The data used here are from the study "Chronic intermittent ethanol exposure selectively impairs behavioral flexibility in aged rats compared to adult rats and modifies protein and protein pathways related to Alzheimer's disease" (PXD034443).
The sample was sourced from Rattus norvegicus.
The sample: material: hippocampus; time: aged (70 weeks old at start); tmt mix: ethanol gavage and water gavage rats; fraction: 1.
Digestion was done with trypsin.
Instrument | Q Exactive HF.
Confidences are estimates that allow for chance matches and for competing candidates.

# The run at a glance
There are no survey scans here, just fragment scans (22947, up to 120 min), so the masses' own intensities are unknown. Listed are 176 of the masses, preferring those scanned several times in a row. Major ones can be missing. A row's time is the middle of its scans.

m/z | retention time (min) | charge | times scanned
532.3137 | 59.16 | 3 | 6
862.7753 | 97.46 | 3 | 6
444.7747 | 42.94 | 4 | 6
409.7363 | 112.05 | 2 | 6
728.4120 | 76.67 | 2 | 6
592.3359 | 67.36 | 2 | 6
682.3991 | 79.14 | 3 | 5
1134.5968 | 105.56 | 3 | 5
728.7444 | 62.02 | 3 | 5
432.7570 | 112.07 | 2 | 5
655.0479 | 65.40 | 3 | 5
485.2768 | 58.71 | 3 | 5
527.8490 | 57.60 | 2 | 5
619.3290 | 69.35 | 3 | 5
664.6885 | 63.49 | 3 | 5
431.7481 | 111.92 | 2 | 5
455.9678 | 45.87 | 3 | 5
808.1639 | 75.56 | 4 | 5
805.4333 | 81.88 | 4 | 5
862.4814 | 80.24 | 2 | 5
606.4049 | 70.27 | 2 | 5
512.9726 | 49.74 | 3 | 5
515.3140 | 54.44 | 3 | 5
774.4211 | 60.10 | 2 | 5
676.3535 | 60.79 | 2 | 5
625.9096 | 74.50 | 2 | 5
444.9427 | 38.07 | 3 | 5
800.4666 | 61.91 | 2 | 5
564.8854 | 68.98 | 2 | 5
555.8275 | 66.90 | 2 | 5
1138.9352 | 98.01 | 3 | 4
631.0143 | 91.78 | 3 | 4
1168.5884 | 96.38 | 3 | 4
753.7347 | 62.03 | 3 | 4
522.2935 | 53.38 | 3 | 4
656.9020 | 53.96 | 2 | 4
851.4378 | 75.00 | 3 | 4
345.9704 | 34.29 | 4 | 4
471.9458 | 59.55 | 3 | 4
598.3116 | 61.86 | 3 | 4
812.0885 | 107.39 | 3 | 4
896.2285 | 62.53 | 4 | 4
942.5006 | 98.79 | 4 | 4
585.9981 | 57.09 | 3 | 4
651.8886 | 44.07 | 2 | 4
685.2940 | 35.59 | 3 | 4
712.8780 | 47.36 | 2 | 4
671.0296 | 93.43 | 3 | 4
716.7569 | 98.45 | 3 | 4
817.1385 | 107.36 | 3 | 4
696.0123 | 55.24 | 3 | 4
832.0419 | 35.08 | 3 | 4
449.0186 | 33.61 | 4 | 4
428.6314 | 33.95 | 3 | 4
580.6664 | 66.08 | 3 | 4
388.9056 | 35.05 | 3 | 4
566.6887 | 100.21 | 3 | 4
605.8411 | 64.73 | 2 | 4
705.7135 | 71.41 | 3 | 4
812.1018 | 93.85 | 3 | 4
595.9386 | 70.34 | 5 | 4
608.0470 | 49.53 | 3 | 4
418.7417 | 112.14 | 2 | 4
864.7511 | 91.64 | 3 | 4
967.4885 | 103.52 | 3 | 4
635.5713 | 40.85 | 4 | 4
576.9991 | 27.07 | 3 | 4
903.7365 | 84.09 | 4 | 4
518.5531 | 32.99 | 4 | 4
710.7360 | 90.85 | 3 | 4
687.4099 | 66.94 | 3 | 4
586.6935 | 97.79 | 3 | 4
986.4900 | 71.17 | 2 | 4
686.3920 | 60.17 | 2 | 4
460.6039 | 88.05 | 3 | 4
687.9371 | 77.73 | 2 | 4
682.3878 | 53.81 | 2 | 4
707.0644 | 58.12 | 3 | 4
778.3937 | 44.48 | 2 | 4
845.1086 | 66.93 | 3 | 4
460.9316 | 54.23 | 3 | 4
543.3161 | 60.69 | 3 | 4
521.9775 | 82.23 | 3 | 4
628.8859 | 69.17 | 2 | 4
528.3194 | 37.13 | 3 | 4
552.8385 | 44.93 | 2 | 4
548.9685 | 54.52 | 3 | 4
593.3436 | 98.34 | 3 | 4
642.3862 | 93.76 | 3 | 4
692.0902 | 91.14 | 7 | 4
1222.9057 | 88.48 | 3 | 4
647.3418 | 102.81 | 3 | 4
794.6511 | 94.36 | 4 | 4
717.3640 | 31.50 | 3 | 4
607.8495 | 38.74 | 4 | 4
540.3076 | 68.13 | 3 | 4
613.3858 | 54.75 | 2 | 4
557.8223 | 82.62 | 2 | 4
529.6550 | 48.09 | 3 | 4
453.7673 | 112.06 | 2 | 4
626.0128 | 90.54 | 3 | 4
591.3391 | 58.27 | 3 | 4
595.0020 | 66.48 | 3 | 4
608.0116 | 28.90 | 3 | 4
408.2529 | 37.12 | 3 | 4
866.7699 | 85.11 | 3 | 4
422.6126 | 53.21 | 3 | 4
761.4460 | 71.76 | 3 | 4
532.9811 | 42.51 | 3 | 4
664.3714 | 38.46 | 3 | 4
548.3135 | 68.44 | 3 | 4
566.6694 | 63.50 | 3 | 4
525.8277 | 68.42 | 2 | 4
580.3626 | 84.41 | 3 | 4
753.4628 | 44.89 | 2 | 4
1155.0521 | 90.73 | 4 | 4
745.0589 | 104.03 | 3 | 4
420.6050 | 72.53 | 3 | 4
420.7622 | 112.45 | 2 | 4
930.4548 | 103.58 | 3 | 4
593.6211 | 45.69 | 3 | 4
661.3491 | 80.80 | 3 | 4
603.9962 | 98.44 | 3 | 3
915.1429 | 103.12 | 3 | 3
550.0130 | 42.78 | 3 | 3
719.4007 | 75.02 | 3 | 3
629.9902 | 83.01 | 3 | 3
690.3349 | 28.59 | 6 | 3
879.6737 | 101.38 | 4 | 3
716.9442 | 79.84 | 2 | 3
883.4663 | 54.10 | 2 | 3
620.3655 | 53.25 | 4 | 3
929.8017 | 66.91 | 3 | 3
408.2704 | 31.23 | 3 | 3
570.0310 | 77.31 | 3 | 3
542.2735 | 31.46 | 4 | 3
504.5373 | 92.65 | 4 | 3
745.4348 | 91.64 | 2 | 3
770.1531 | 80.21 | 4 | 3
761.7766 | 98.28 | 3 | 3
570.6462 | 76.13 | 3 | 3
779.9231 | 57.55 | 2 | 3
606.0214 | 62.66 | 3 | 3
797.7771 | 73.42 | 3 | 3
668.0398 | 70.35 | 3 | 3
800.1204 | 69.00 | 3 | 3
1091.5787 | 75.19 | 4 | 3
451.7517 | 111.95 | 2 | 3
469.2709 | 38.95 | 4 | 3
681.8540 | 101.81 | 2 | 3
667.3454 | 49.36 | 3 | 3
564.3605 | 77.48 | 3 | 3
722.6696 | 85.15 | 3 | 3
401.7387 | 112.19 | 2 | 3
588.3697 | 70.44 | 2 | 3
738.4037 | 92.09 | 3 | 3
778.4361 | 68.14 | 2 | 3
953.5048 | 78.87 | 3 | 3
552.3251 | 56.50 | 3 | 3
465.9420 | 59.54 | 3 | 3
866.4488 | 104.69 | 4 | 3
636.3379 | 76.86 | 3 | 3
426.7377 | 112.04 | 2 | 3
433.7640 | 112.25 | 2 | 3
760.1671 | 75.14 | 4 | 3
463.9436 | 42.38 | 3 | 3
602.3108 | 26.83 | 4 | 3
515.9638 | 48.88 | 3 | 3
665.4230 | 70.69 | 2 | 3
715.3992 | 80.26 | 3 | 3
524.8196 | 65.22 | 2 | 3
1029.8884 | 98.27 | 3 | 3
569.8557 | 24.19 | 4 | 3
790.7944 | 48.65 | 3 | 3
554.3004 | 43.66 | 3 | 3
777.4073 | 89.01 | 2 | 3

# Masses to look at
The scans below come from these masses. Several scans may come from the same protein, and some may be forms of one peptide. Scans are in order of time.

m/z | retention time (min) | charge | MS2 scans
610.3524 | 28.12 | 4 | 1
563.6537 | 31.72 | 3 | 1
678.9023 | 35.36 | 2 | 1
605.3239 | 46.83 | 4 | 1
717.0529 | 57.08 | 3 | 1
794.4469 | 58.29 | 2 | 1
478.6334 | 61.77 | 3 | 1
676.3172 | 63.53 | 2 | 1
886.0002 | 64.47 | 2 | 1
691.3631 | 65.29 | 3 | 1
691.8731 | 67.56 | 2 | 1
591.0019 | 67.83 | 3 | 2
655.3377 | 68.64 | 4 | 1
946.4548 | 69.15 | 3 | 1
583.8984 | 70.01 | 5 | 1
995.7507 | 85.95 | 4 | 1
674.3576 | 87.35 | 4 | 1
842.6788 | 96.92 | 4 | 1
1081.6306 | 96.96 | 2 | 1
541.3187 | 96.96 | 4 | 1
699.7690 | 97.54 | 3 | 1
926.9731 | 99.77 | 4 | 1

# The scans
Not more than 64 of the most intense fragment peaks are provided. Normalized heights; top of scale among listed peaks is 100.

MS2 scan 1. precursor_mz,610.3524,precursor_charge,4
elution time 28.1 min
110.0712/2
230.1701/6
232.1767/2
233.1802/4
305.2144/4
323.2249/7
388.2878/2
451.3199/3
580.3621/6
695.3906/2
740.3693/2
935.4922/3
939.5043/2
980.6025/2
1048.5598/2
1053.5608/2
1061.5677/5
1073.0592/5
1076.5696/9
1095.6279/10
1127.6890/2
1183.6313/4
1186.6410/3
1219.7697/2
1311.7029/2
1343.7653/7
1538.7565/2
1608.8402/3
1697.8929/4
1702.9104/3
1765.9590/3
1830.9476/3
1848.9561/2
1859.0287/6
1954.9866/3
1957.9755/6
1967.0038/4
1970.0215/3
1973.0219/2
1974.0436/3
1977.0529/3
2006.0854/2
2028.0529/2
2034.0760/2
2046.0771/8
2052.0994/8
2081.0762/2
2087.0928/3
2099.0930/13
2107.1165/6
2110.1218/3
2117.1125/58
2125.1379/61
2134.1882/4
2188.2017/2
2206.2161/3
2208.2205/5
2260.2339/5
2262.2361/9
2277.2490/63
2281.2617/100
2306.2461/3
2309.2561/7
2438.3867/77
Peak identities: {"y1 +K[+304.2071]": 451.3199, "y2 +E": 580.3621, "y3 +D": 695.3906, "y4 +K[+304.2071]": 1127.6890, "y6 +SE": 1343.7653, "b3 +[+304.2071]-NK[+304.2071]E": 980.6025, "b4 +D": 1095.6279, "b6 +SE": 1311.7029, "b8 +K[+304.2071]D": 1859.0287, "prec": 2438.3867, "tag ion": 305.2144}
What it could be:
1. [+304.2071]-NK[+304.2071]EDSEK[+304.2071]DEK[+304.2071] (0.90)
Source protein: AT-rich interactive domain-containing protein 4A (Arid4a, A0A0G2K094)

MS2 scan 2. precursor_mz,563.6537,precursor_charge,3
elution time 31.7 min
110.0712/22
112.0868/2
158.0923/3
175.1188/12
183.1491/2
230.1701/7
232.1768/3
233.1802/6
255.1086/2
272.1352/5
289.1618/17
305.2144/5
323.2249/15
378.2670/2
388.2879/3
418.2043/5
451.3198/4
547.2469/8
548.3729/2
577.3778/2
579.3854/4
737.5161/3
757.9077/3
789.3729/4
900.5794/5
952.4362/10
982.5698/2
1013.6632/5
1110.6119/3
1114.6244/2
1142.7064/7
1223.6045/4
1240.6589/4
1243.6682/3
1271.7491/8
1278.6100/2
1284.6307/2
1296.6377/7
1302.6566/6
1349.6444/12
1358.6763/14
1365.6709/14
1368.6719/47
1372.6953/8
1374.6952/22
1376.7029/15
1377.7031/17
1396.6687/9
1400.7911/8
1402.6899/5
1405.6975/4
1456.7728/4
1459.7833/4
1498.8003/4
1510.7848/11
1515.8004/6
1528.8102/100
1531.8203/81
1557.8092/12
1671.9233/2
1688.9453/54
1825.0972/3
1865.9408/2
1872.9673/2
Peak identities: {"y1 +R": 175.1188, "y2 +N": 289.1618, "y3 +E": 418.2043, "y4 +E": 547.2469, "y6 +IE": 789.3729, "y7 +Y": 952.4362, "b1 +[+304.2071]-K[+304.2071]": 737.5161, "b2 +Y": 900.5794, "b3 +I": 1013.6632, "b4 +E": 1142.7064, "b5 +E": 1271.7491, "b6 +E": 1400.7911, "y1-NH3": 158.0923, "y2-NH3": 272.1352, "prec": 1688.9453, "imm R-NH3": 112.0868, "tag ion": 305.2144}
What it could be:
1. [+304.2071]-K[+304.2071]YIEEENR (0.99)
Source protein: Multiple C2 and transmembrane domain-containing protein 1 (Mctp1, D4ABL6)

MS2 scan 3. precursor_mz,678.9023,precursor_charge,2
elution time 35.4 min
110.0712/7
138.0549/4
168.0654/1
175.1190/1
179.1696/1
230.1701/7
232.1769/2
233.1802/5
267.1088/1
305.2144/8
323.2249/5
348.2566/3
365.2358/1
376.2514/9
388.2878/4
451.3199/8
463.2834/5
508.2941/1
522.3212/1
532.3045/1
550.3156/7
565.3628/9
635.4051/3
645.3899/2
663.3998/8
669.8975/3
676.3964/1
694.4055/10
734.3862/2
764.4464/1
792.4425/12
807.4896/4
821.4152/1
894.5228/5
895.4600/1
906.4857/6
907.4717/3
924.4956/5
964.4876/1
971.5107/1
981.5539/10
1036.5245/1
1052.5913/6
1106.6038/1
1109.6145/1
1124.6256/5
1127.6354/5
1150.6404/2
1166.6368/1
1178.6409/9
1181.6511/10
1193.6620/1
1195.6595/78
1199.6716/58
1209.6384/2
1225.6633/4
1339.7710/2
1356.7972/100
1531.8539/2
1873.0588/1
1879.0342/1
Peak identities: {"y1 +K[+304.2071]": 451.3199, "y2 +N": 565.3628, "y3 +E": 694.4055, "y4 +I": 807.4896, "y5 +S": 894.5228, "y6 +S": 981.5539, "b1 +[+304.2071]-A": 376.2514, "b2 +S": 463.2834, "b3 +S": 550.3156, "b4 +I": 663.3998, "b5 +E": 792.4425, "b6 +N": 906.4857, "y3-H2O": 676.3964, "b3-H2O": 532.3045, "b4-H2O": 645.3899, "a1": 348.2566, "a3": 522.3212, "a4": 635.4051, "a5": 764.4464, "prec-H2O^2": 669.8975, "prec": 1356.7972, "tag ion": 305.2144}
What it could be:
1. [+304.2071]-ASSIENK[+304.2071] (0.99)
Source protein: Triple functional domain protein (Trio, F1M0Z1)

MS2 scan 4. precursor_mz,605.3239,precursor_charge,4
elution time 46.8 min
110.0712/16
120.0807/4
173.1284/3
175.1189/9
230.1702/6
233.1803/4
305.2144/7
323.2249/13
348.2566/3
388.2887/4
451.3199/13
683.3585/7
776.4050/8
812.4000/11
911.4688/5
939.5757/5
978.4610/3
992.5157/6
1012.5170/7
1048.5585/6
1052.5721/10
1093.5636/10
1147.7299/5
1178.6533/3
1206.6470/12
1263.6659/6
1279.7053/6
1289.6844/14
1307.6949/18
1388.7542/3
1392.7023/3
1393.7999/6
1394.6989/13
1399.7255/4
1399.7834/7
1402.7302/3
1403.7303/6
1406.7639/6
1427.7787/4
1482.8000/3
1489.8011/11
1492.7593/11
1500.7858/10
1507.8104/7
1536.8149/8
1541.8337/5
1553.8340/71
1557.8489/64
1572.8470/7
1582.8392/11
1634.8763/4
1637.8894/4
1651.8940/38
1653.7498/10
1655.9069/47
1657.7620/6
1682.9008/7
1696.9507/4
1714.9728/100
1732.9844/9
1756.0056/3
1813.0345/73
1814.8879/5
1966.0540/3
Peak identities: {"y1 +R": 175.1189, "y6": 683.3585, "y7 +E": 812.4000, "y8 +V": 911.4688, "y9 +T": 1012.5170, "b6": 992.5157, "b7 +T": 1093.5636, "b8 +L": 1206.6470, "b9 +T": 1307.6949, "b10 +V": 1406.7639, "b11 +T": 1507.8104, "b9-H2O": 1289.6844, "b10-H2O": 1388.7542, "b11-H2O": 1489.8011, "a8": 1178.6533, "a9": 1279.7053, "imm H": 110.0712, "tag ion": 305.2144}
What it could be:
1. [+304.2071]-MRPSTDTLTVTVENSHGLR (0.99)
Source protein: Complement C4 (C4, P08649)

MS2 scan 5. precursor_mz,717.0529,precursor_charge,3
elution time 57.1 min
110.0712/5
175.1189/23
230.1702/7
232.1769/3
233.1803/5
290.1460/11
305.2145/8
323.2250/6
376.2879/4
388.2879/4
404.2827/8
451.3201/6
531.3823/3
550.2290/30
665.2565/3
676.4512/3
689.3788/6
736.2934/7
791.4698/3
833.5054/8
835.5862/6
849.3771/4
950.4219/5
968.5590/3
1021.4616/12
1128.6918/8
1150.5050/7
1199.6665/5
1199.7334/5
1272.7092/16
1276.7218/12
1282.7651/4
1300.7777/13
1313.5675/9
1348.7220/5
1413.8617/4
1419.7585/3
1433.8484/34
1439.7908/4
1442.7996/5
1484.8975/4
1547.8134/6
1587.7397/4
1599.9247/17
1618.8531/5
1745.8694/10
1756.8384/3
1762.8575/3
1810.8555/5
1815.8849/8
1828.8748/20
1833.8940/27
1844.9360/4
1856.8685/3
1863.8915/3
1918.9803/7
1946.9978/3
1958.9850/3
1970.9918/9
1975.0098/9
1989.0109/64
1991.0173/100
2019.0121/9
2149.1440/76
Peak identities: {"y1 +R": 175.1189, "y2 +D": 290.1460, "y4 +ME": 550.2290, "y5 +D": 665.2565, "y6 +A": 736.2934, "y7 +I": 849.3771, "y8 +T": 950.4219, "y9 +A": 1021.4616, "y10 +E": 1150.5050, "y11 +Y": 1313.5675, "y12 +K[+304.2071]": 1745.8694, "b1 +[+304.2071]-V": 404.2827, "b4 +K[+304.2071]YE": 1128.6918, "b5 +A": 1199.7334, "b6 +T": 1300.7777, "b7 +I": 1413.8617, "b8 +A": 1484.8975, "b9 +D": 1599.9247, "b6-H2O": 1282.7651, "a1": 376.2879, "prec": 2149.1440, "tag ion": 305.2145}
What it could be:
1. [+304.2071]-VK[+304.2071]YEATIADMEDR (0.99)
Source protein: Myosin heavy chain 14 (Myh14, A0A8I6A9A3)

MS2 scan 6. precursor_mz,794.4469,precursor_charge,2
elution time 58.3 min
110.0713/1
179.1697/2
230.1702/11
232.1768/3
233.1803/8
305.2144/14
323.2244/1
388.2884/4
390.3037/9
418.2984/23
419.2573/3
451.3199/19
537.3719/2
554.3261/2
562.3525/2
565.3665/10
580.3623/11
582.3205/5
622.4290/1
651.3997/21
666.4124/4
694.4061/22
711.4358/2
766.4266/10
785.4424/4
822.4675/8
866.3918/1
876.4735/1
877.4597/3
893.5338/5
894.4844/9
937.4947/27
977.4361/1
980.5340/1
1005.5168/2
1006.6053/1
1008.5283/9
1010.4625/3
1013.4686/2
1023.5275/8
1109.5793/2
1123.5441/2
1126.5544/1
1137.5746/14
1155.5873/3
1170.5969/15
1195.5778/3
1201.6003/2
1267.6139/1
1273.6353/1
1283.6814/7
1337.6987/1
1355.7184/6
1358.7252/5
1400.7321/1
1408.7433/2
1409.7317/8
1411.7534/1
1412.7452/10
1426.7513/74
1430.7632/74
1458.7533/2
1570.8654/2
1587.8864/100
Peak identities: {"y1 +K[+304.2071]": 451.3199, "y2 +E": 580.3623, "y3 +A": 651.3997, "y4 +D": 766.4266, "y5 +Q": 894.4844, "y6 +E": 1023.5275, "y7 +F": 1170.5969, "b1 +[+304.2071]-L": 418.2984, "b2 +F": 565.3665, "b3 +E": 694.4061, "b4 +Q": 822.4675, "b5 +D": 937.4947, "b6 +A": 1008.5283, "b7 +E": 1137.5746, "y2-H2O": 562.3525, "y5-H2O": 876.4735, "y5-NH3": 877.4597, "y6-H2O": 1005.5168, "a1": 390.3037, "a2": 537.3719, "a3": 666.4124, "a6": 980.5340, "a7": 1109.5793, "prec-H2O^2": 785.4424, "prec": 1587.8864, "tag ion": 305.2144}
What it could be:
1. [+304.2071]-LFEQDAEK[+304.2071] (0.99)
Source protein: Triple functional domain protein (Trio, F1M0Z1) (or a close relative)

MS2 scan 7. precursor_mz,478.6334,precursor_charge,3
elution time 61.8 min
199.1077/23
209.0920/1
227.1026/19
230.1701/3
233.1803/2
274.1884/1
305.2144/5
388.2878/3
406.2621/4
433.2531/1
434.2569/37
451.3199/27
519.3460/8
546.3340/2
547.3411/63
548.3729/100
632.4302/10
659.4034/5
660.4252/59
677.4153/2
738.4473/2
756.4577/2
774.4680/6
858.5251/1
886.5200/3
Peak identities: {"y1 +K[+304.2071]": 451.3199, "y2 +P": 548.3729, "y3 +E": 677.4153, "y4 +P": 774.4680, "b1 +[+304.2071]-E": 434.2569, "b2 +L": 547.3411, "b3 +L": 660.4252, "b5 +PE": 886.5200, "y3-H2O": 659.4034, "y4-H2O": 756.4577, "a1": 406.2621, "a2": 519.3460, "a3": 632.4302, "a5": 858.5251, "internal PE-CO": 199.1077, "internal PE-H2O": 209.0920, "internal PE": 227.1026, "tag ion": 305.2144}
What it could be:
1. [+304.2071]-ELLPEPK[+304.2071] (0.99)
Source protein: MICOS complex subunit (Apool, A6IV95)

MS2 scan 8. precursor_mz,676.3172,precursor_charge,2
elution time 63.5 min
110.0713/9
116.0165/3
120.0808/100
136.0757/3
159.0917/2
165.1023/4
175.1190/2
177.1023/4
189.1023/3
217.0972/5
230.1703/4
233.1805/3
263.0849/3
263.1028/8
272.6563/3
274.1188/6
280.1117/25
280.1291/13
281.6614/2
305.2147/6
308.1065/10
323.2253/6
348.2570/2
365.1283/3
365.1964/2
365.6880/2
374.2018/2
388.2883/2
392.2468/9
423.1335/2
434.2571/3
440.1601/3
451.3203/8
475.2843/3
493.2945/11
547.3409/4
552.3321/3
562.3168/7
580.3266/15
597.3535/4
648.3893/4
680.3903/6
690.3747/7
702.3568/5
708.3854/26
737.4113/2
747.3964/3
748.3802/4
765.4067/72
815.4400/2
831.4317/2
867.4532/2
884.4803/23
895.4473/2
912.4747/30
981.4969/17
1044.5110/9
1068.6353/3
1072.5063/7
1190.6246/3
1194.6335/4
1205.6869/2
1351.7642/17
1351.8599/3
Peak identities: {"y2 +FN": 280.1291, "y3 +C[+57.0215]": 440.1601, "b1 +[+304.2071]-S": 392.2468, "b2 +T": 493.2945, "b3 +S": 580.3266, "b4 +Q": 708.3854, "b5 +G": 765.4067, "b6 +F": 912.4747, "b7 +C[+57.0215]": 1072.5063, "y2-NH3": 263.1028, "y3-NH3": 423.1335, "b2-H2O": 475.2843, "b3-H2O": 562.3168, "b4-H2O": 690.3747, "b5-H2O": 747.3964, "b5-NH3": 748.3802, "b6-NH3": 895.4473, "a3": 552.3321, "a4": 680.3903, "a5": 737.4113, "a6": 884.4803, "a7": 1044.5110, "internal FC[+57.0215]-CO": 280.1117, "internal FC[+57.0215]": 308.1065, "internal GFC[+57.0215]": 365.1283, "imm F": 120.0808, "tag ion": 305.2147}
What it could be:
1. [+304.2071]-STSQGFC[+57.0215]FN (0.99)
Source protein: Septin-11 (Septin11, B3GNI6)

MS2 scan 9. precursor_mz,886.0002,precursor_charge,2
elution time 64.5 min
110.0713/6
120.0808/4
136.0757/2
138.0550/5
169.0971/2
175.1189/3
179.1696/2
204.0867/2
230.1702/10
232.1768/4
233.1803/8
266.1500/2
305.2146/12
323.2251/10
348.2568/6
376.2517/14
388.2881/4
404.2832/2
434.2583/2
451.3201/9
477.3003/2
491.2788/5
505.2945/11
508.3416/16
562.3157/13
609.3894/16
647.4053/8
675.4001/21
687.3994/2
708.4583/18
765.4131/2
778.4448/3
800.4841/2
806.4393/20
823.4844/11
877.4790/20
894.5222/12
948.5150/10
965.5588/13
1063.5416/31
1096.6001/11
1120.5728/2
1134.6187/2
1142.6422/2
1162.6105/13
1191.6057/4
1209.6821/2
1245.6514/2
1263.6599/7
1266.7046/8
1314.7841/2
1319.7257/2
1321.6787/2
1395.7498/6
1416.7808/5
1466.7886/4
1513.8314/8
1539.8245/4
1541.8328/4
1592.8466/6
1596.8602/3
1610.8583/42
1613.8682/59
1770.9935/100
Peak identities: {"y1 +K[+304.2071]": 451.3201, "y2 +G": 508.3416, "y3 +T": 609.3894, "y4 +V": 708.4583, "y5 +D": 823.4844, "y6 +A": 894.5222, "y7 +A": 965.5588, "y8 +M": 1096.6001, "y9 +L": 1209.6821, "y10 +G": 1266.7046, "y11 +E": 1395.7498, "b1 +[+304.2071]-A": 376.2517, "b2 +E": 505.2945, "b3 +G": 562.3157, "b4 +L": 675.4001, "b5 +M": 806.4393, "b6 +A": 877.4790, "b7 +A": 948.5150, "b8 +D": 1063.5416, "b9 +V": 1162.6105, "b10 +T": 1263.6599, "b10-H2O": 1245.6514, "a1": 348.2568, "a2": 477.3003, "a4": 647.4053, "a5": 778.4448, "a9": 1134.6187, "prec": 1770.9935, "tag ion": 305.2146}
What it could be:
1. [+304.2071]-AEGLMAADVTGK[+304.2071] (0.99)
Source protein: Multiple C2 and transmembrane domain-containing protein 1 (Mctp1, D4ABL6)

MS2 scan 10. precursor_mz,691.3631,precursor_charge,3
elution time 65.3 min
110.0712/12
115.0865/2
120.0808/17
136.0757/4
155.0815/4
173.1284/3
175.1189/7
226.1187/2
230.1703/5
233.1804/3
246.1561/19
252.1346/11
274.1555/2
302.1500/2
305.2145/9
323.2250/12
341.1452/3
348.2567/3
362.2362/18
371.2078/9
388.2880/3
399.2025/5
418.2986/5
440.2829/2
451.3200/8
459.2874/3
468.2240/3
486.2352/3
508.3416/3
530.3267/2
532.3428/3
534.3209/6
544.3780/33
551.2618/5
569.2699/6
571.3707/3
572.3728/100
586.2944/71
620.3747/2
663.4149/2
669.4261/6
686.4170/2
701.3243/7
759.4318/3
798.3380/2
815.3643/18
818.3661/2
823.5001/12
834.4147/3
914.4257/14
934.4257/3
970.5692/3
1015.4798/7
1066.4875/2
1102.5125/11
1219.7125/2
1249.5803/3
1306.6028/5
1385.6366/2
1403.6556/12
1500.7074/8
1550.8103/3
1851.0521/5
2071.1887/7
Peak identities: {"y1 +R": 175.1189, "y2 +A": 246.1561, "y5 +PQD": 586.2944, "y6 +D": 701.3243, "y7 +N": 815.3643, "y8 +V": 914.4257, "y9 +T": 1015.4798, "y10 +S": 1102.5125, "y11 +F": 1249.5803, "y12 +G": 1306.6028, "y13 +P": 1403.6556, "y14 +P": 1500.7074, "b1 +[+304.2071]-G": 362.2362, "b2 +P": 459.2874, "b3 +L": 572.3728, "b4 +P": 669.4261, "b6 +PG": 823.5001, "b7 +F": 970.5692, "y5-NH3": 569.2699, "y7-NH3": 798.3380, "y13-H2O": 1385.6366, "a3": 544.3780, "internal PG": 155.0815, "internal PQ": 226.1187, "internal PPG": 252.1346, "internal PGF": 302.1500, "internal DPQ": 341.1452, "internal PPGF": 399.2025, "internal PPGFS": 486.2352, "imm F": 120.0808, "tag ion": 305.2145}
What it could be:
1. [+304.2071]-GPLPPGFSTVNDPQDAR (0.99)
Source protein: Multivesicular body subunit 12A (Mvb12a, Q6P777)

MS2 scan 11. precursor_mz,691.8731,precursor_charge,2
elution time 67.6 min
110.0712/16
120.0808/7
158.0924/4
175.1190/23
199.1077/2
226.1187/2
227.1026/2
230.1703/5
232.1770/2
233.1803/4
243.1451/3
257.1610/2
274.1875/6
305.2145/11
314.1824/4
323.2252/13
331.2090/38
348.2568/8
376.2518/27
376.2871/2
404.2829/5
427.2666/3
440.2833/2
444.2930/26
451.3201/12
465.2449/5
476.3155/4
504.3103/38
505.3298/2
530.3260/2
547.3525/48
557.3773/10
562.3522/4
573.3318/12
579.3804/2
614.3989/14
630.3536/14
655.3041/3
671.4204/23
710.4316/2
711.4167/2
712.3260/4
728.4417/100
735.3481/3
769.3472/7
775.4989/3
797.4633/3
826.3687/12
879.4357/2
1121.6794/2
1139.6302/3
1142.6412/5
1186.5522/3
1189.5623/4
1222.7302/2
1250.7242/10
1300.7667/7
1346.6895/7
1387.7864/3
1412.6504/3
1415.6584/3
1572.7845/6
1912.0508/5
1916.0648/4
Peak identities: {"y1 +R": 175.1190, "y2 +V": 274.1875, "y3 +G": 331.2090, "y4 +L": 444.2930, "y5 +L": 557.3773, "y6 +G": 614.3989, "y7 +G": 671.4204, "y8 +G": 728.4417, "y9 +C[+47.9847]": 879.4357, "b1 +[+304.2071]-A": 376.2518, "b2 +Q": 504.3103, "b3 +C[+47.9847]": 655.3041, "b4 +G": 712.3260, "b5 +G": 769.3472, "b6 +G": 826.3687, "y1-NH3": 158.0924, "y2-NH3": 257.1610, "y3-NH3": 314.1824, "y4-NH3": 427.2666, "y8-NH3": 711.4167, "a1": 348.2568, "a2": 476.3155, "tag ion": 305.2145}
What it could be:
1. [+304.2071]-AQC[+47.9847]GGGLLGVR (0.90)
Source protein: Versican core protein (Vcan, D4A8Y6)

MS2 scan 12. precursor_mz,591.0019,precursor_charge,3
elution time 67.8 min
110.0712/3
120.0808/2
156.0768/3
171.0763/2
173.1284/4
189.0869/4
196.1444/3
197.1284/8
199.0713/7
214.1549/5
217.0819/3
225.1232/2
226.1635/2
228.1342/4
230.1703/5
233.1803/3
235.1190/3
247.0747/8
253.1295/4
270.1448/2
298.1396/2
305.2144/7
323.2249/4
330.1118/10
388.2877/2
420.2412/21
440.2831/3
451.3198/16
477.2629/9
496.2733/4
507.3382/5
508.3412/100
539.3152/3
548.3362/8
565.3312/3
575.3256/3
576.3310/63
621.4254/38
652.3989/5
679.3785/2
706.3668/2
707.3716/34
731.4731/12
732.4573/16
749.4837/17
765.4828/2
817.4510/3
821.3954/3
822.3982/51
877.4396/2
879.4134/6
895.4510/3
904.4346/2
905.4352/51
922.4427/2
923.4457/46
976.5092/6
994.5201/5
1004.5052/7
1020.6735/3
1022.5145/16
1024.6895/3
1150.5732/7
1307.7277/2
Peak identities: {"y1 +K[+304.2071]": 451.3198, "y1^2": 226.1635, "y2 +G": 508.3412, "y3 +I": 621.4254, "y4 +Q": 749.4837, "b1 +[+304.2071]-N[+0.9840]": 420.2412, "b2 +G": 477.2629, "b3 +V": 576.3310, "b4 +M": 707.3716, "b5 +D": 822.3982, "b6 +T": 923.4457, "b7 +V": 1022.5145, "b8 +Q": 1150.5732, "y4-H2O": 731.4731, "y4-NH3": 732.4573, "b6-H2O": 905.4352, "b7-H2O": 1004.5052, "a3": 548.3362, "a4": 679.3785, "a6": 895.4510, "a7": 994.5201, "internal DT-CO": 189.0869, "internal DT-H2O": 199.0713, "internal DT": 217.0819, "internal VQ": 228.1342, "internal MD": 247.0747, "tag ion": 305.2144}
What it could be:
1. [+304.2071]-N[+0.9840]GVMDTVQIGK[+304.2071] (0.99)
Source protein: MICOS complex subunit (Apool, A6IV95)

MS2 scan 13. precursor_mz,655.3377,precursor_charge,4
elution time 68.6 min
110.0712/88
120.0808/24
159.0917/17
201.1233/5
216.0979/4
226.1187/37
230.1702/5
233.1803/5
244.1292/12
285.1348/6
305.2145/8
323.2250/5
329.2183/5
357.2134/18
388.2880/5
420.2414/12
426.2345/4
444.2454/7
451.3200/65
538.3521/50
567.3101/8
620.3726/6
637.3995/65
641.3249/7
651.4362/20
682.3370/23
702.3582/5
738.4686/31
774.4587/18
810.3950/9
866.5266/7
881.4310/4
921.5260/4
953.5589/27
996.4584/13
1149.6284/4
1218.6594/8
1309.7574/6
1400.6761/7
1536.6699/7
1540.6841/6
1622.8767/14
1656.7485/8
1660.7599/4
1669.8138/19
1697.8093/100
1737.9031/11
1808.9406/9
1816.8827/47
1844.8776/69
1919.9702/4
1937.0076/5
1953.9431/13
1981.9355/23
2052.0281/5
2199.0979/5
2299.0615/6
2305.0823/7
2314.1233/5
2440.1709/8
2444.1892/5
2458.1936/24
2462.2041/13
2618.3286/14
Peak identities: {"y1 +K[+304.2071]": 451.3200, "y2 +W": 637.3995, "y3 +H": 774.4587, "y4 +F": 921.5260, "y7 +PAE": 1218.6594, "y10 +TFR": 1622.8767, "y11 +D": 1737.9031, "y12 +A": 1808.9406, "y13 +Q": 1937.0076, "y14 +D": 2052.0281, "y15 +F": 2199.0979, "b1 +[+304.2071]-D": 420.2414, "b2 +F": 567.3101, "b3 +D": 682.3370, "b4 +Q": 810.3950, "b5 +A": 881.4310, "b6 +D": 996.4584, "b9 +TFR": 1400.6761, "b12 +PAE": 1697.8093, "b13 +F": 1844.8776, "b14 +H": 1981.9355, "y2-NH3": 620.3726, "y13-NH3": 1919.9702, "a12": 1669.8138, "a13": 1816.8827, "a14": 1953.9431, "prec": 2618.3286, "internal FH": 285.1348, "imm H": 110.0712, "imm F": 120.0808, "imm W": 159.0917, "tag ion": 305.2145}
What it could be:
1. [+304.2071]-DFDQADTFRPAEFHWK[+304.2071] (0.99)
Source protein: Calsyntenin-2 (Clstn2, Q8VDA1)

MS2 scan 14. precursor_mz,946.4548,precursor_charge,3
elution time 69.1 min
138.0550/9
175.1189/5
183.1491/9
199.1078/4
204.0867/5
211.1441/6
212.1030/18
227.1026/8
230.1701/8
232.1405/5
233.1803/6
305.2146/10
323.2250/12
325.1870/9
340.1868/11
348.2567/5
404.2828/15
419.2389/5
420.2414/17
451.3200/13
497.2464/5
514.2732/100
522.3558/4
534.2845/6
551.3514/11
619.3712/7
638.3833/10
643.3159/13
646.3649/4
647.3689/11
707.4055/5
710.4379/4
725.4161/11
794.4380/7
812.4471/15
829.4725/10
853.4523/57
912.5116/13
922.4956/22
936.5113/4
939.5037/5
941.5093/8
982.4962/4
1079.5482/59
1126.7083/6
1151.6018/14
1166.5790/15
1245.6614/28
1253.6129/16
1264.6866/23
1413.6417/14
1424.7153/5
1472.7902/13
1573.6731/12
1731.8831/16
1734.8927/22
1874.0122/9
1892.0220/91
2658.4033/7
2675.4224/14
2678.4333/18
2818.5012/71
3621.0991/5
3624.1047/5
Peak identities: {"y1 +R": 175.1189, "y2 +G": 232.1405, "y6": 514.2732, "y7 +E": 643.3159, "y9 +PL": 853.4523, "y10 +E": 982.4962, "y11 +P": 1079.5482, "y12 +S": 1166.5790, "y13 +S": 1253.6129, "y14 +C[+57.0215]": 1413.6417, "y15 +C[+57.0215]": 1573.6731, "b1 +[+304.2071]-V": 404.2828, "b2 +F": 551.3514, "b3 +S": 638.3833, "b4 +S": 725.4161, "b5 +S": 812.4471, "b8 +QPN": 1151.6018, "b9 +L": 1264.6866, "b10 +C[+57.0215]": 1424.7153, "y6-NH3": 497.2464, "b4-H2O": 707.4055, "b5-H2O": 794.4380, "b6-H2O": 922.4956, "internal PL-CO": 183.1491, "internal PE-CO": 199.1078, "internal PL": 211.1441, "internal PN": 212.1030, "internal PE": 227.1026, "internal PNL": 325.1870, "internal EPL": 340.1868, "tag ion": 305.2146}
What it could be:
1. [+304.2071]-VFSSSQPNLC[+57.0215]C[+57.0215]SSPEPLEPGGAGR (0.99)
Source protein: Multiple C2 and transmembrane domain-containing protein 1 (Mctp1, D4ABL6)

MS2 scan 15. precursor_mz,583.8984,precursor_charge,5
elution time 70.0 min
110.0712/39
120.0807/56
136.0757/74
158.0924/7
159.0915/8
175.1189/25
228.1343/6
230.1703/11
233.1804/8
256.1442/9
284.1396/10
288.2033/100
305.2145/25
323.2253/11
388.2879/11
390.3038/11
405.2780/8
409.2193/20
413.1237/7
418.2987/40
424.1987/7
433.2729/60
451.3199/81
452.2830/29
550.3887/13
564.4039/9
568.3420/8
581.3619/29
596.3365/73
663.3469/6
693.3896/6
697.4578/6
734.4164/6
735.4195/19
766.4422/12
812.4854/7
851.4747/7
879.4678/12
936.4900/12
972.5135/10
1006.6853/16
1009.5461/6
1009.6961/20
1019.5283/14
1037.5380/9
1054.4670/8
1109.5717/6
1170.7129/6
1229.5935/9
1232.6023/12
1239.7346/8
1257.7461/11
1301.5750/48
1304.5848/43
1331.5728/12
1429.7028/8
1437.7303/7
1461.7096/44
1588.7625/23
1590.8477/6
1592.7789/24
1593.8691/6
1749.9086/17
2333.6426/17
Peak identities: {"y1 +K[+304.2071]": 451.3199, "y2 +V": 550.3887, "y3 +F": 697.4578, "y4 +D": 812.4854, "y5 +C[+57.0215]": 972.5135, "y6 +H": 1109.5717, "b1 +[+304.2071]-Q": 433.2729, "b2 +Y": 596.3365, "b3 +P": 693.3896, "b4 +W": 879.4678, "b5 +G": 936.4900, "b6 +T": 1037.5380, "b6-H2O": 1019.5283, "a1": 405.2780, "a2": 568.3420, "a4": 851.4747, "a6": 1009.5461, "internal HC[+57.0215]D": 413.1237, "imm H": 110.0712, "imm F": 120.0807, "imm Y": 136.0757, "imm W": 159.0915, "tag ion": 305.2145}
What it could be:
1. [+304.2071]-QYPWGTVQVENEAHC[+57.0215]DFVK[+304.2071] (0.99)
Source protein: a variant or close relative of Septin-11 (Septin11, B3GNI6)

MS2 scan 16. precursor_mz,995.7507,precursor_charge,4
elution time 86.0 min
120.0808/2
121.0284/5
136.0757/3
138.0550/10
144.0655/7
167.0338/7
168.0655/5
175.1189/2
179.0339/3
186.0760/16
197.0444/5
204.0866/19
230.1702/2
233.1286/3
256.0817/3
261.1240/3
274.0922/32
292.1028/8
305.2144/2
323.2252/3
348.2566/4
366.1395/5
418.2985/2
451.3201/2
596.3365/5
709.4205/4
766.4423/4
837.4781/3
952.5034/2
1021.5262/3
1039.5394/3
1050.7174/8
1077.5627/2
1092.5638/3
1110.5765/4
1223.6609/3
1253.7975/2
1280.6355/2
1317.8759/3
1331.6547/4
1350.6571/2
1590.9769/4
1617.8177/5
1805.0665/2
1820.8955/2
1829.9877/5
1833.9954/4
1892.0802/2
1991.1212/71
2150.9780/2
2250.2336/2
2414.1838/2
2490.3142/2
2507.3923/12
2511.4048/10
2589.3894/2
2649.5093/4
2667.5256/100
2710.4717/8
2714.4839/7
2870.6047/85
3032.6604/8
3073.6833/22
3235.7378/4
Peak identities: nothing assigned
What it could be: no confident match

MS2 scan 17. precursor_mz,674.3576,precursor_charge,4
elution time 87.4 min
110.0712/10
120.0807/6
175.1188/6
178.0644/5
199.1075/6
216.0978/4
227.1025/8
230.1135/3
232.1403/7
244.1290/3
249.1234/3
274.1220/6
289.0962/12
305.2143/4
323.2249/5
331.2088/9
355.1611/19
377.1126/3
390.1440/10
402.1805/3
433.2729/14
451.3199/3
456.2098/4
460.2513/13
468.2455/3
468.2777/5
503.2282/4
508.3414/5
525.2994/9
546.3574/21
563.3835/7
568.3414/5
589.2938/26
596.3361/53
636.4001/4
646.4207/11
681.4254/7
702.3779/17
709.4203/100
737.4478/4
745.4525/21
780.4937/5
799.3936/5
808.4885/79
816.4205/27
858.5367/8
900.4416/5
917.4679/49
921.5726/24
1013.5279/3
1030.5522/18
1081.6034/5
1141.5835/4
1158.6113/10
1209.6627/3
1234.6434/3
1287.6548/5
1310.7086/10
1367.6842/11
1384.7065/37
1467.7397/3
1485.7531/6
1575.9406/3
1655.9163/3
Peak identities: {"y1 +R": 175.1188, "y2 +G": 232.1403, "y3 +V": 331.2088, "y4 +E": 460.2513, "y5 +E": 589.2938, "y6 +L": 702.3779, "y7 +N": 816.4205, "y8 +T": 917.4679, "y9 +I": 1030.5522, "y10 +Q": 1158.6113, "y11 +E": 1287.6548, "y12 +P": 1384.7065, "y13 +T": 1485.7531, "b1 +[+304.2071]-Y": 468.2777, "b2 +G": 525.2994, "b3 +A": 596.3361, "b4 +L": 709.4203, "b5 +V": 808.4885, "b6 +I": 921.5726, "b7 +C[+57.0215]": 1081.6034, "b8 +Q": 1209.6627, "b9 +T": 1310.7086, "y7-NH3": 799.3936, "y8-NH3": 900.4416, "y9-NH3": 1013.5279, "y10-NH3": 1141.5835, "y12-NH3": 1367.6842, "y13-H2O": 1467.7397, "a3": 568.3414, "a4": 681.4254, "a5": 780.4937, "internal TP": 199.1075, "internal TN": 216.0978, "internal PE": 227.1025, "internal QT": 230.1135, "internal IC[+57.0215]": 274.1220, "internal C[+57.0215]Q": 289.0962, "internal PEQ": 355.1611, "internal C[+57.0215]QT": 390.1440, "internal IC[+57.0215]Q": 402.1805, "internal QTPE": 456.2098, "internal PEQI": 468.2455, "internal IC[+57.0215]QT": 503.2282, "tag ion": 305.2143}
What it could be:
1. [+304.2071]-YGALVIC[+57.0215]QTPEQITNLEEVGR (0.99)
Source protein: Elongation factor Ts, mitochondrial (Tsfm, Q9QYU2)

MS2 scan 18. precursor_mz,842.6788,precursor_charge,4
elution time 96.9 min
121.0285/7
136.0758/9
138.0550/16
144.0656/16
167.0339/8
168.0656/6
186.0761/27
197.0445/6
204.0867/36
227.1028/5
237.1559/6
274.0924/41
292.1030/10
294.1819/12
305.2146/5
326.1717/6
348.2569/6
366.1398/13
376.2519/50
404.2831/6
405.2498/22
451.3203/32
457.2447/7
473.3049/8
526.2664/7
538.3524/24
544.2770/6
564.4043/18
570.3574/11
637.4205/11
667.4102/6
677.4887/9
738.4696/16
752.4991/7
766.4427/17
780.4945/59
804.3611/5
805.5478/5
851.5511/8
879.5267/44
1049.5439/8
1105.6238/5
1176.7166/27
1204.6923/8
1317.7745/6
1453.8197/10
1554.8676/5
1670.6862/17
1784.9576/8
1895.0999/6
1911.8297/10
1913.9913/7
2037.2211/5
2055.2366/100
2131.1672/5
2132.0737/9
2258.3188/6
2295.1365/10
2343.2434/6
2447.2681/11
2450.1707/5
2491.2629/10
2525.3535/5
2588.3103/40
Peak identities: {"y1 +K[+304.2071]": 451.3203, "y2 +S": 538.3524, "y3 +V": 637.4205, "y4 +T": 738.4696, "y5 +I": 851.5511, "y8 +PEV": 1176.7166, "b1 +[+304.2071]-V": 404.2831, "b4 +FSQ": 766.4427, "b5 +I": 879.5267, "b7 +PE": 1105.6238, "b8 +V": 1204.6923, "b9 +I": 1317.7745, "HexNAc fragment oxonium": 138.0550, "HexNAc fragment oxonium": 144.0656, "HexNAc-2H2O oxonium": 168.0656, "HexNAc-H2O oxonium": 186.0761, "HexNAc oxonium": 204.0867, "NeuAc-H2O oxonium": 274.0924, "NeuAc oxonium": 292.1030, "HexHexNAc oxonium": 366.1398, "Y0": 2055.2366, "Y1": 2258.3188, "internal PE": 227.1028, "internal PEV": 326.1717, "tag ion": 305.2146}
What it could be:
1. [+304.2071]-VFSQIPEVITVSK[+304.2071] + O-linked sugar of composition HexNAc2Hex2NeuAc2 (+1312.455 Da) (site open) (0.90)
Source protein: Versican core protein (Vcan, D4A8Y6)

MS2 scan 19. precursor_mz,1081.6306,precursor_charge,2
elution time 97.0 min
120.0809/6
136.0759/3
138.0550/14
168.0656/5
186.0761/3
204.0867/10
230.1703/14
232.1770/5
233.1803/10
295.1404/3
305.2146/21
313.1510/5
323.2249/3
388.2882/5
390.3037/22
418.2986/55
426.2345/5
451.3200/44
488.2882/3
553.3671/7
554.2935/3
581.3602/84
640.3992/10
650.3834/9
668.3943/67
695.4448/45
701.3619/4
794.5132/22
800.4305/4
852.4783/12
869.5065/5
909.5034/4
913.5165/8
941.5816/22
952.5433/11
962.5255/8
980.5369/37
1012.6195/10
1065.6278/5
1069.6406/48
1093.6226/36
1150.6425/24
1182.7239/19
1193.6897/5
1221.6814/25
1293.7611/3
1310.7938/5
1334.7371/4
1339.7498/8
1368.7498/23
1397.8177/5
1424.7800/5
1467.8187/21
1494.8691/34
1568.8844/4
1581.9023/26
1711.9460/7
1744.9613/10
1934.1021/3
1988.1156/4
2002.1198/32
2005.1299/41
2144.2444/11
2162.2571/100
Peak identities: {"y1 +K[+304.2071]": 451.3200, "y3 +LM": 695.4448, "y4 +V": 794.5132, "y5 +F": 941.5816, "y6 +A": 1012.6195, "y7 +G": 1069.6406, "y8 +I": 1182.7239, "y9 +Q": 1310.7938, "y10 +S": 1397.8177, "y11 +P": 1494.8691, "y12 +S": 1581.9023, "y13 +Y": 1744.9613, "b1 +[+304.2071]-L": 418.2986, "b2 +Y": 581.3602, "b3 +S": 668.3943, "b5 +PS": 852.4783, "b6 +Q": 980.5369, "b7 +I": 1093.6226, "b8 +G": 1150.6425, "b9 +A": 1221.6814, "b10 +F": 1368.7498, "b11 +V": 1467.8187, "b13 +LM": 1711.9460, "y9-NH3": 1293.7611, "b3-H2O": 650.3834, "b6-H2O": 962.5255, "a1": 390.3037, "a2": 553.3671, "a3": 640.3992, "a6": 952.5433, "a7": 1065.6278, "a9": 1193.6897, "prec": 2162.2571, "internal PSQ-H2O": 295.1404, "internal PSQ": 313.1510, "internal PSQI": 426.2345, "internal PSQIGA": 554.2935, "imm F": 120.0809, "imm Y": 136.0759, "tag ion": 305.2146}
What it could be:
1. [+304.2071]-LYSPSQIGAFVLMK[+304.2071] (0.99)
Source protein: Stress-70 protein, mitochondrial (Hspa9, P48721)

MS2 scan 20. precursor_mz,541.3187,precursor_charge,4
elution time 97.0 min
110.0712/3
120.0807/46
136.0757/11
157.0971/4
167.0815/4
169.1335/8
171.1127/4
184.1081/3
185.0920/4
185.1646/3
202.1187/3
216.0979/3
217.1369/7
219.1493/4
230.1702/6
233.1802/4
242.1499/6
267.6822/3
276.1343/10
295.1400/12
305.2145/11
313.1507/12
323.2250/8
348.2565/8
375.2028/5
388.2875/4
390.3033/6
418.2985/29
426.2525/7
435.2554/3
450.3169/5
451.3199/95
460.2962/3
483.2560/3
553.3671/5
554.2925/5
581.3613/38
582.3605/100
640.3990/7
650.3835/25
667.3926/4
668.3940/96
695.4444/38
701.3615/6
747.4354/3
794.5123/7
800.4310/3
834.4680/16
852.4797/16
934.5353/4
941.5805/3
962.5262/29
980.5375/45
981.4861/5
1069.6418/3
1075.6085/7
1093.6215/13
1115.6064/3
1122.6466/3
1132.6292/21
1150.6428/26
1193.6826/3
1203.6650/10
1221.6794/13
Same neutral mass as scan 19, at another charge and at about the same time. Recurring here: scan 19's b7, b8, b9, y1, y3, y4, y5 and y7.
Peak identities: {"y1 +K[+304.2071]": 451.3199, "y2 +M": 582.3605, "y3 +L": 695.4444, "y4 +V": 794.5123, "y5 +F": 941.5805, "y7 +GA": 1069.6418, "b1 +[+304.2071]-L": 418.2985, "b2 +Y": 581.3613, "b3 +S": 668.3940, "b5 +PS": 852.4797, "b6 +Q": 980.5375, "b7 +I": 1093.6215, "b8 +G": 1150.6428, "b9 +A": 1221.6794, "b3-H2O": 650.3835, "b4-H2O": 747.4354, "b5-H2O": 834.4680, "b6-H2O": 962.5262, "b7-H2O": 1075.6085, "b8-H2O": 1132.6292, "b9-H2O": 1203.6650, "a1": 390.3033, "a2": 553.3671, "a3": 640.3990, "a8": 1122.6466, "a9": 1193.6826, "internal SP-CO": 157.0971, "internal SP-H2O": 167.0815, "internal IG": 171.1127, "internal SP": 185.0920, "internal SQ": 216.0979, "internal QI": 242.1499, "internal GAF": 276.1343, "internal PSQ-H2O": 295.1400, "internal PSQ": 313.1507, "internal GAFV": 375.2028, "internal PSQIG": 483.2560, "internal PSQIGA": 554.2925, "imm F": 120.0807, "imm Y": 136.0757, "tag ion": 305.2145}
What it could be:
1. [+304.2071]-LYSPSQIGAFVLMK[+304.2071] (0.99)
Source protein: Stress-70 protein, mitochondrial (Hspa9, P48721)

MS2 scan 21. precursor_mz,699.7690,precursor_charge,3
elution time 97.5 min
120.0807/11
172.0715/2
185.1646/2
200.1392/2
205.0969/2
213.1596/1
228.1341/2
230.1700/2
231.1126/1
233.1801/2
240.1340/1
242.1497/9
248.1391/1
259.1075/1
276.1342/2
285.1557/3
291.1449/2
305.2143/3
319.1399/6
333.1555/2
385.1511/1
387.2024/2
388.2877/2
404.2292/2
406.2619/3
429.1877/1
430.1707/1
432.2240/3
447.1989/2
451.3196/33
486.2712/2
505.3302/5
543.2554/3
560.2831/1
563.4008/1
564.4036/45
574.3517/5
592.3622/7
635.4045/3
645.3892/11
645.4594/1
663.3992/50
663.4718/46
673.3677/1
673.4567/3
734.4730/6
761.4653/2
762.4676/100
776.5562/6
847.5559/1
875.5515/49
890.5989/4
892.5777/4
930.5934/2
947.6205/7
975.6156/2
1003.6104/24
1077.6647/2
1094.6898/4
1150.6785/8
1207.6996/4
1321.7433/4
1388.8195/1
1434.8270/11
Peak identities: {"y1 +K[+304.2071]": 451.3196, "y2 +L": 564.4036, "y3 +V": 663.4718, "y4 +I": 776.5562, "y5 +N": 890.5989, "y6 +G": 947.6205, "y7 +F": 1094.6898, "b1 +[+304.2071]-T": 406.2619, "b2 +V": 505.3302, "b3 +S": 592.3622, "b4 +A": 663.3992, "b5 +V": 762.4676, "b6 +L": 875.5515, "b7 +Q": 1003.6104, "b8 +F": 1150.6785, "b9 +G": 1207.6996, "b10 +N": 1321.7433, "b11 +I": 1434.8270, "y3-H2O": 645.4594, "y6-NH3": 930.5934, "y7-NH3": 1077.6647, "b3-H2O": 574.3517, "b4-H2O": 645.3892, "a4": 635.4045, "a5": 734.4730, "a6": 847.5559, "a7": 975.6156, "internal GN": 172.0715, "internal VL-CO": 185.1646, "internal NI-CO": 200.1392, "internal FG": 205.0969, "internal VL": 213.1596, "internal NI": 228.1341, "internal LQ": 242.1497, "internal QF-CO": 248.1391, "internal QF": 276.1342, "internal GNI": 285.1557, "internal FGN": 319.1399, "internal QFG": 333.1555, "internal FGNI": 432.2240, "internal QFGN": 447.1989, "imm F": 120.0807, "tag ion": 305.2143}
What it could be:
1. [+304.2071]-TVSAVLQFGNIVLK[+304.2071] (0.99)
Source protein: Myosin heavy chain 14 (Myh14, A0A8I6A9A3)

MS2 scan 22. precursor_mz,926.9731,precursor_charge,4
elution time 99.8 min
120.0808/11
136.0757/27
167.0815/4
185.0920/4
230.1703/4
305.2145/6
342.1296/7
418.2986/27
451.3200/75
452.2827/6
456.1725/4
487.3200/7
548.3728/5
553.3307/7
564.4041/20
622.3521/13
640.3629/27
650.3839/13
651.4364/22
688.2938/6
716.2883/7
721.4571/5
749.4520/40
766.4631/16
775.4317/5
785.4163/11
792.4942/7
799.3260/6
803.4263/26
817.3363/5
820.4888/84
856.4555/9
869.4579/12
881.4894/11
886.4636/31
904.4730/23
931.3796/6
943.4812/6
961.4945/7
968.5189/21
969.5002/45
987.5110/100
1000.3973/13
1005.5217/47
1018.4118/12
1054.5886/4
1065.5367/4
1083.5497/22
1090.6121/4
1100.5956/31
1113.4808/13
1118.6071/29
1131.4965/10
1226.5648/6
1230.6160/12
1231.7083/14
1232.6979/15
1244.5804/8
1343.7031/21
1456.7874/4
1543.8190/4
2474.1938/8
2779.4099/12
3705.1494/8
Peak identities: {"y1 +K[+304.2071]": 451.3200, "y2 +I": 564.4041, "y3 +S": 651.4364, "y4 +D": 766.4631, "y5 +D": 881.4894, "y6 +S": 968.5189, "y7 +D": 1083.5497, "y8 +F": 1230.6160, "y9 +L": 1343.7031, "y10 +I": 1456.7874, "y11 +S": 1543.8190, "y14^2 +YTN": 961.4945, "y20": 2474.1938, "b1 +[+304.2071]-F": 452.2827, "b2 +T": 553.3307, "b3 +S": 640.3629, "b4 +Y": 803.4263, "b5 +T": 904.4730, "b6 +T": 1005.5217, "b7 +I": 1118.6071, "y7-H2O": 1065.5367, "b3-H2O": 622.3521, "b4-H2O": 785.4163, "b5-H2O": 886.4636, "b6-H2O": 987.5110, "b7-H2O": 1100.5956, "a4": 775.4317, "a7": 1090.6121, "internal PED": 342.1296, "internal PEDGG": 456.1725, "imm F": 120.0808, "imm Y": 136.0757, "tag ion": 305.2145}
What it could be:
1. [+304.2071]-FTSYTTILPEDGGPYTNSILFDSDDSIK[+304.2071] (0.99)
Source protein: Transmembrane protein 132B (Tmem132b, A0A0G2K3D9)

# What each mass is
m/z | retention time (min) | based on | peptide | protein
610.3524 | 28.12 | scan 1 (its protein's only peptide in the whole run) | [+304.2071]-NK[+304.2071]EDSEK[+304.2071]DEK[+304.2071] | Arid4a (rests on one peptide)
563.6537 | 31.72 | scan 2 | [+304.2071]-K[+304.2071]YIEEENR | Mctp1
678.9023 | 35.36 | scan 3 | [+304.2071]-ASSIENK[+304.2071] | Trio
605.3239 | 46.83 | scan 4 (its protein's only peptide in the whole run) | [+304.2071]-MRPSTDTLTVTVENSHGLR | C4 (rests on one peptide)
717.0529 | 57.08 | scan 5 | [+304.2071]-VK[+304.2071]YEATIADMEDR | Myh14
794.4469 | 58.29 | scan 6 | [+304.2071]-LFEQDAEK[+304.2071] | Trio (or a close relative)
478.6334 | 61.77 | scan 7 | [+304.2071]-ELLPEPK[+304.2071] | Apool
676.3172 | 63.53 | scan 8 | [+304.2071]-STSQGFC[+57.0215]FN | Septin11
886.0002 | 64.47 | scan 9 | [+304.2071]-AEGLMAADVTGK[+304.2071] | Mctp1
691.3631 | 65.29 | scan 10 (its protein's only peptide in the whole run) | [+304.2071]-GPLPPGFSTVNDPQDAR | Mvb12a (rests on one peptide)
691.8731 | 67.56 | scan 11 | [+304.2071]-AQC[+47.9847]GGGLLGVR | Vcan
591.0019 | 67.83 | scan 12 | [+304.2071]-N[+0.9840]GVMDTVQIGK[+304.2071] | Apool
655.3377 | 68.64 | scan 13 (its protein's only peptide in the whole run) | [+304.2071]-DFDQADTFRPAEFHWK[+304.2071] | Clstn2 (rests on one peptide)
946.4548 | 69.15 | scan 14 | [+304.2071]-VFSSSQPNLC[+57.0215]C[+57.0215]SSPEPLEPGGAGR | Mctp1
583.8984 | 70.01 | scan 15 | [+304.2071]-QYPWGTVQVENEAHC[+57.0215]DFVK[+304.2071] | a variant or close relative of Septin11
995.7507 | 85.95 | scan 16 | no label | -
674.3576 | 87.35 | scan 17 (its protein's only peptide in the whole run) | [+304.2071]-YGALVIC[+57.0215]QTPEQITNLEEVGR | Tsfm (rests on one peptide)
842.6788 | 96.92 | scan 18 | [+304.2071]-VFSQIPEVITVSK[+304.2071] and O-linked sugar of composition HexNAc2Hex2NeuAc2 (+1312.455 Da), position not fixed by the fragments | Vcan
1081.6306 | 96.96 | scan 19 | [+304.2071]-LYSPSQIGAFVLMK[+304.2071] | Hspa9
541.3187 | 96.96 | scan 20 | [+304.2071]-LYSPSQIGAFVLMK[+304.2071] | Hspa9
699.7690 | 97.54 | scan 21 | [+304.2071]-TVSAVLQFGNIVLK[+304.2071] | Myh14
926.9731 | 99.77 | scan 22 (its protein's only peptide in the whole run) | [+304.2071]-FTSYTTILPEDGGPYTNSILFDSDDSIK[+304.2071] | Tmem132b (rests on one peptide)

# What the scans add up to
- Scans 2, 9 and 14: 3 peptides of Multiple C2 and transmembrane domain-containing protein 1 (Mctp1, D4ABL6). These scans cover residues 86-109, 582-593 and 708-715 of its 946 residues.
- Scans 3 and 6: 2 peptides of Triple functional domain protein (Trio, F1M0Z1). These scans cover residues 344-351 and 1573-1579 of its 3100 residues. 1 of the peptides could also come from a close relative.
- Scans 5 and 21: 2 peptides of Myosin heavy chain 14 (Myh14, A0A8I6A9A3). These scans cover residues 372-385 and 1092-1104 of its 2041 residues.
- Scans 7 and 12: 2 peptides of MICOS complex subunit (Apool, A6IV95). These scans cover residues 88-98 and 190-196 of its 265 residues.
- Scans 8 and 15: 2 peptides of Septin-11 (Septin11, B3GNI6) or of its close relatives.
- Scans 11 and 18: 2 peptides of Versican core protein (Vcan, D4A8Y6). These scans cover residues 313-323 and 577-589 of its 3357 residues.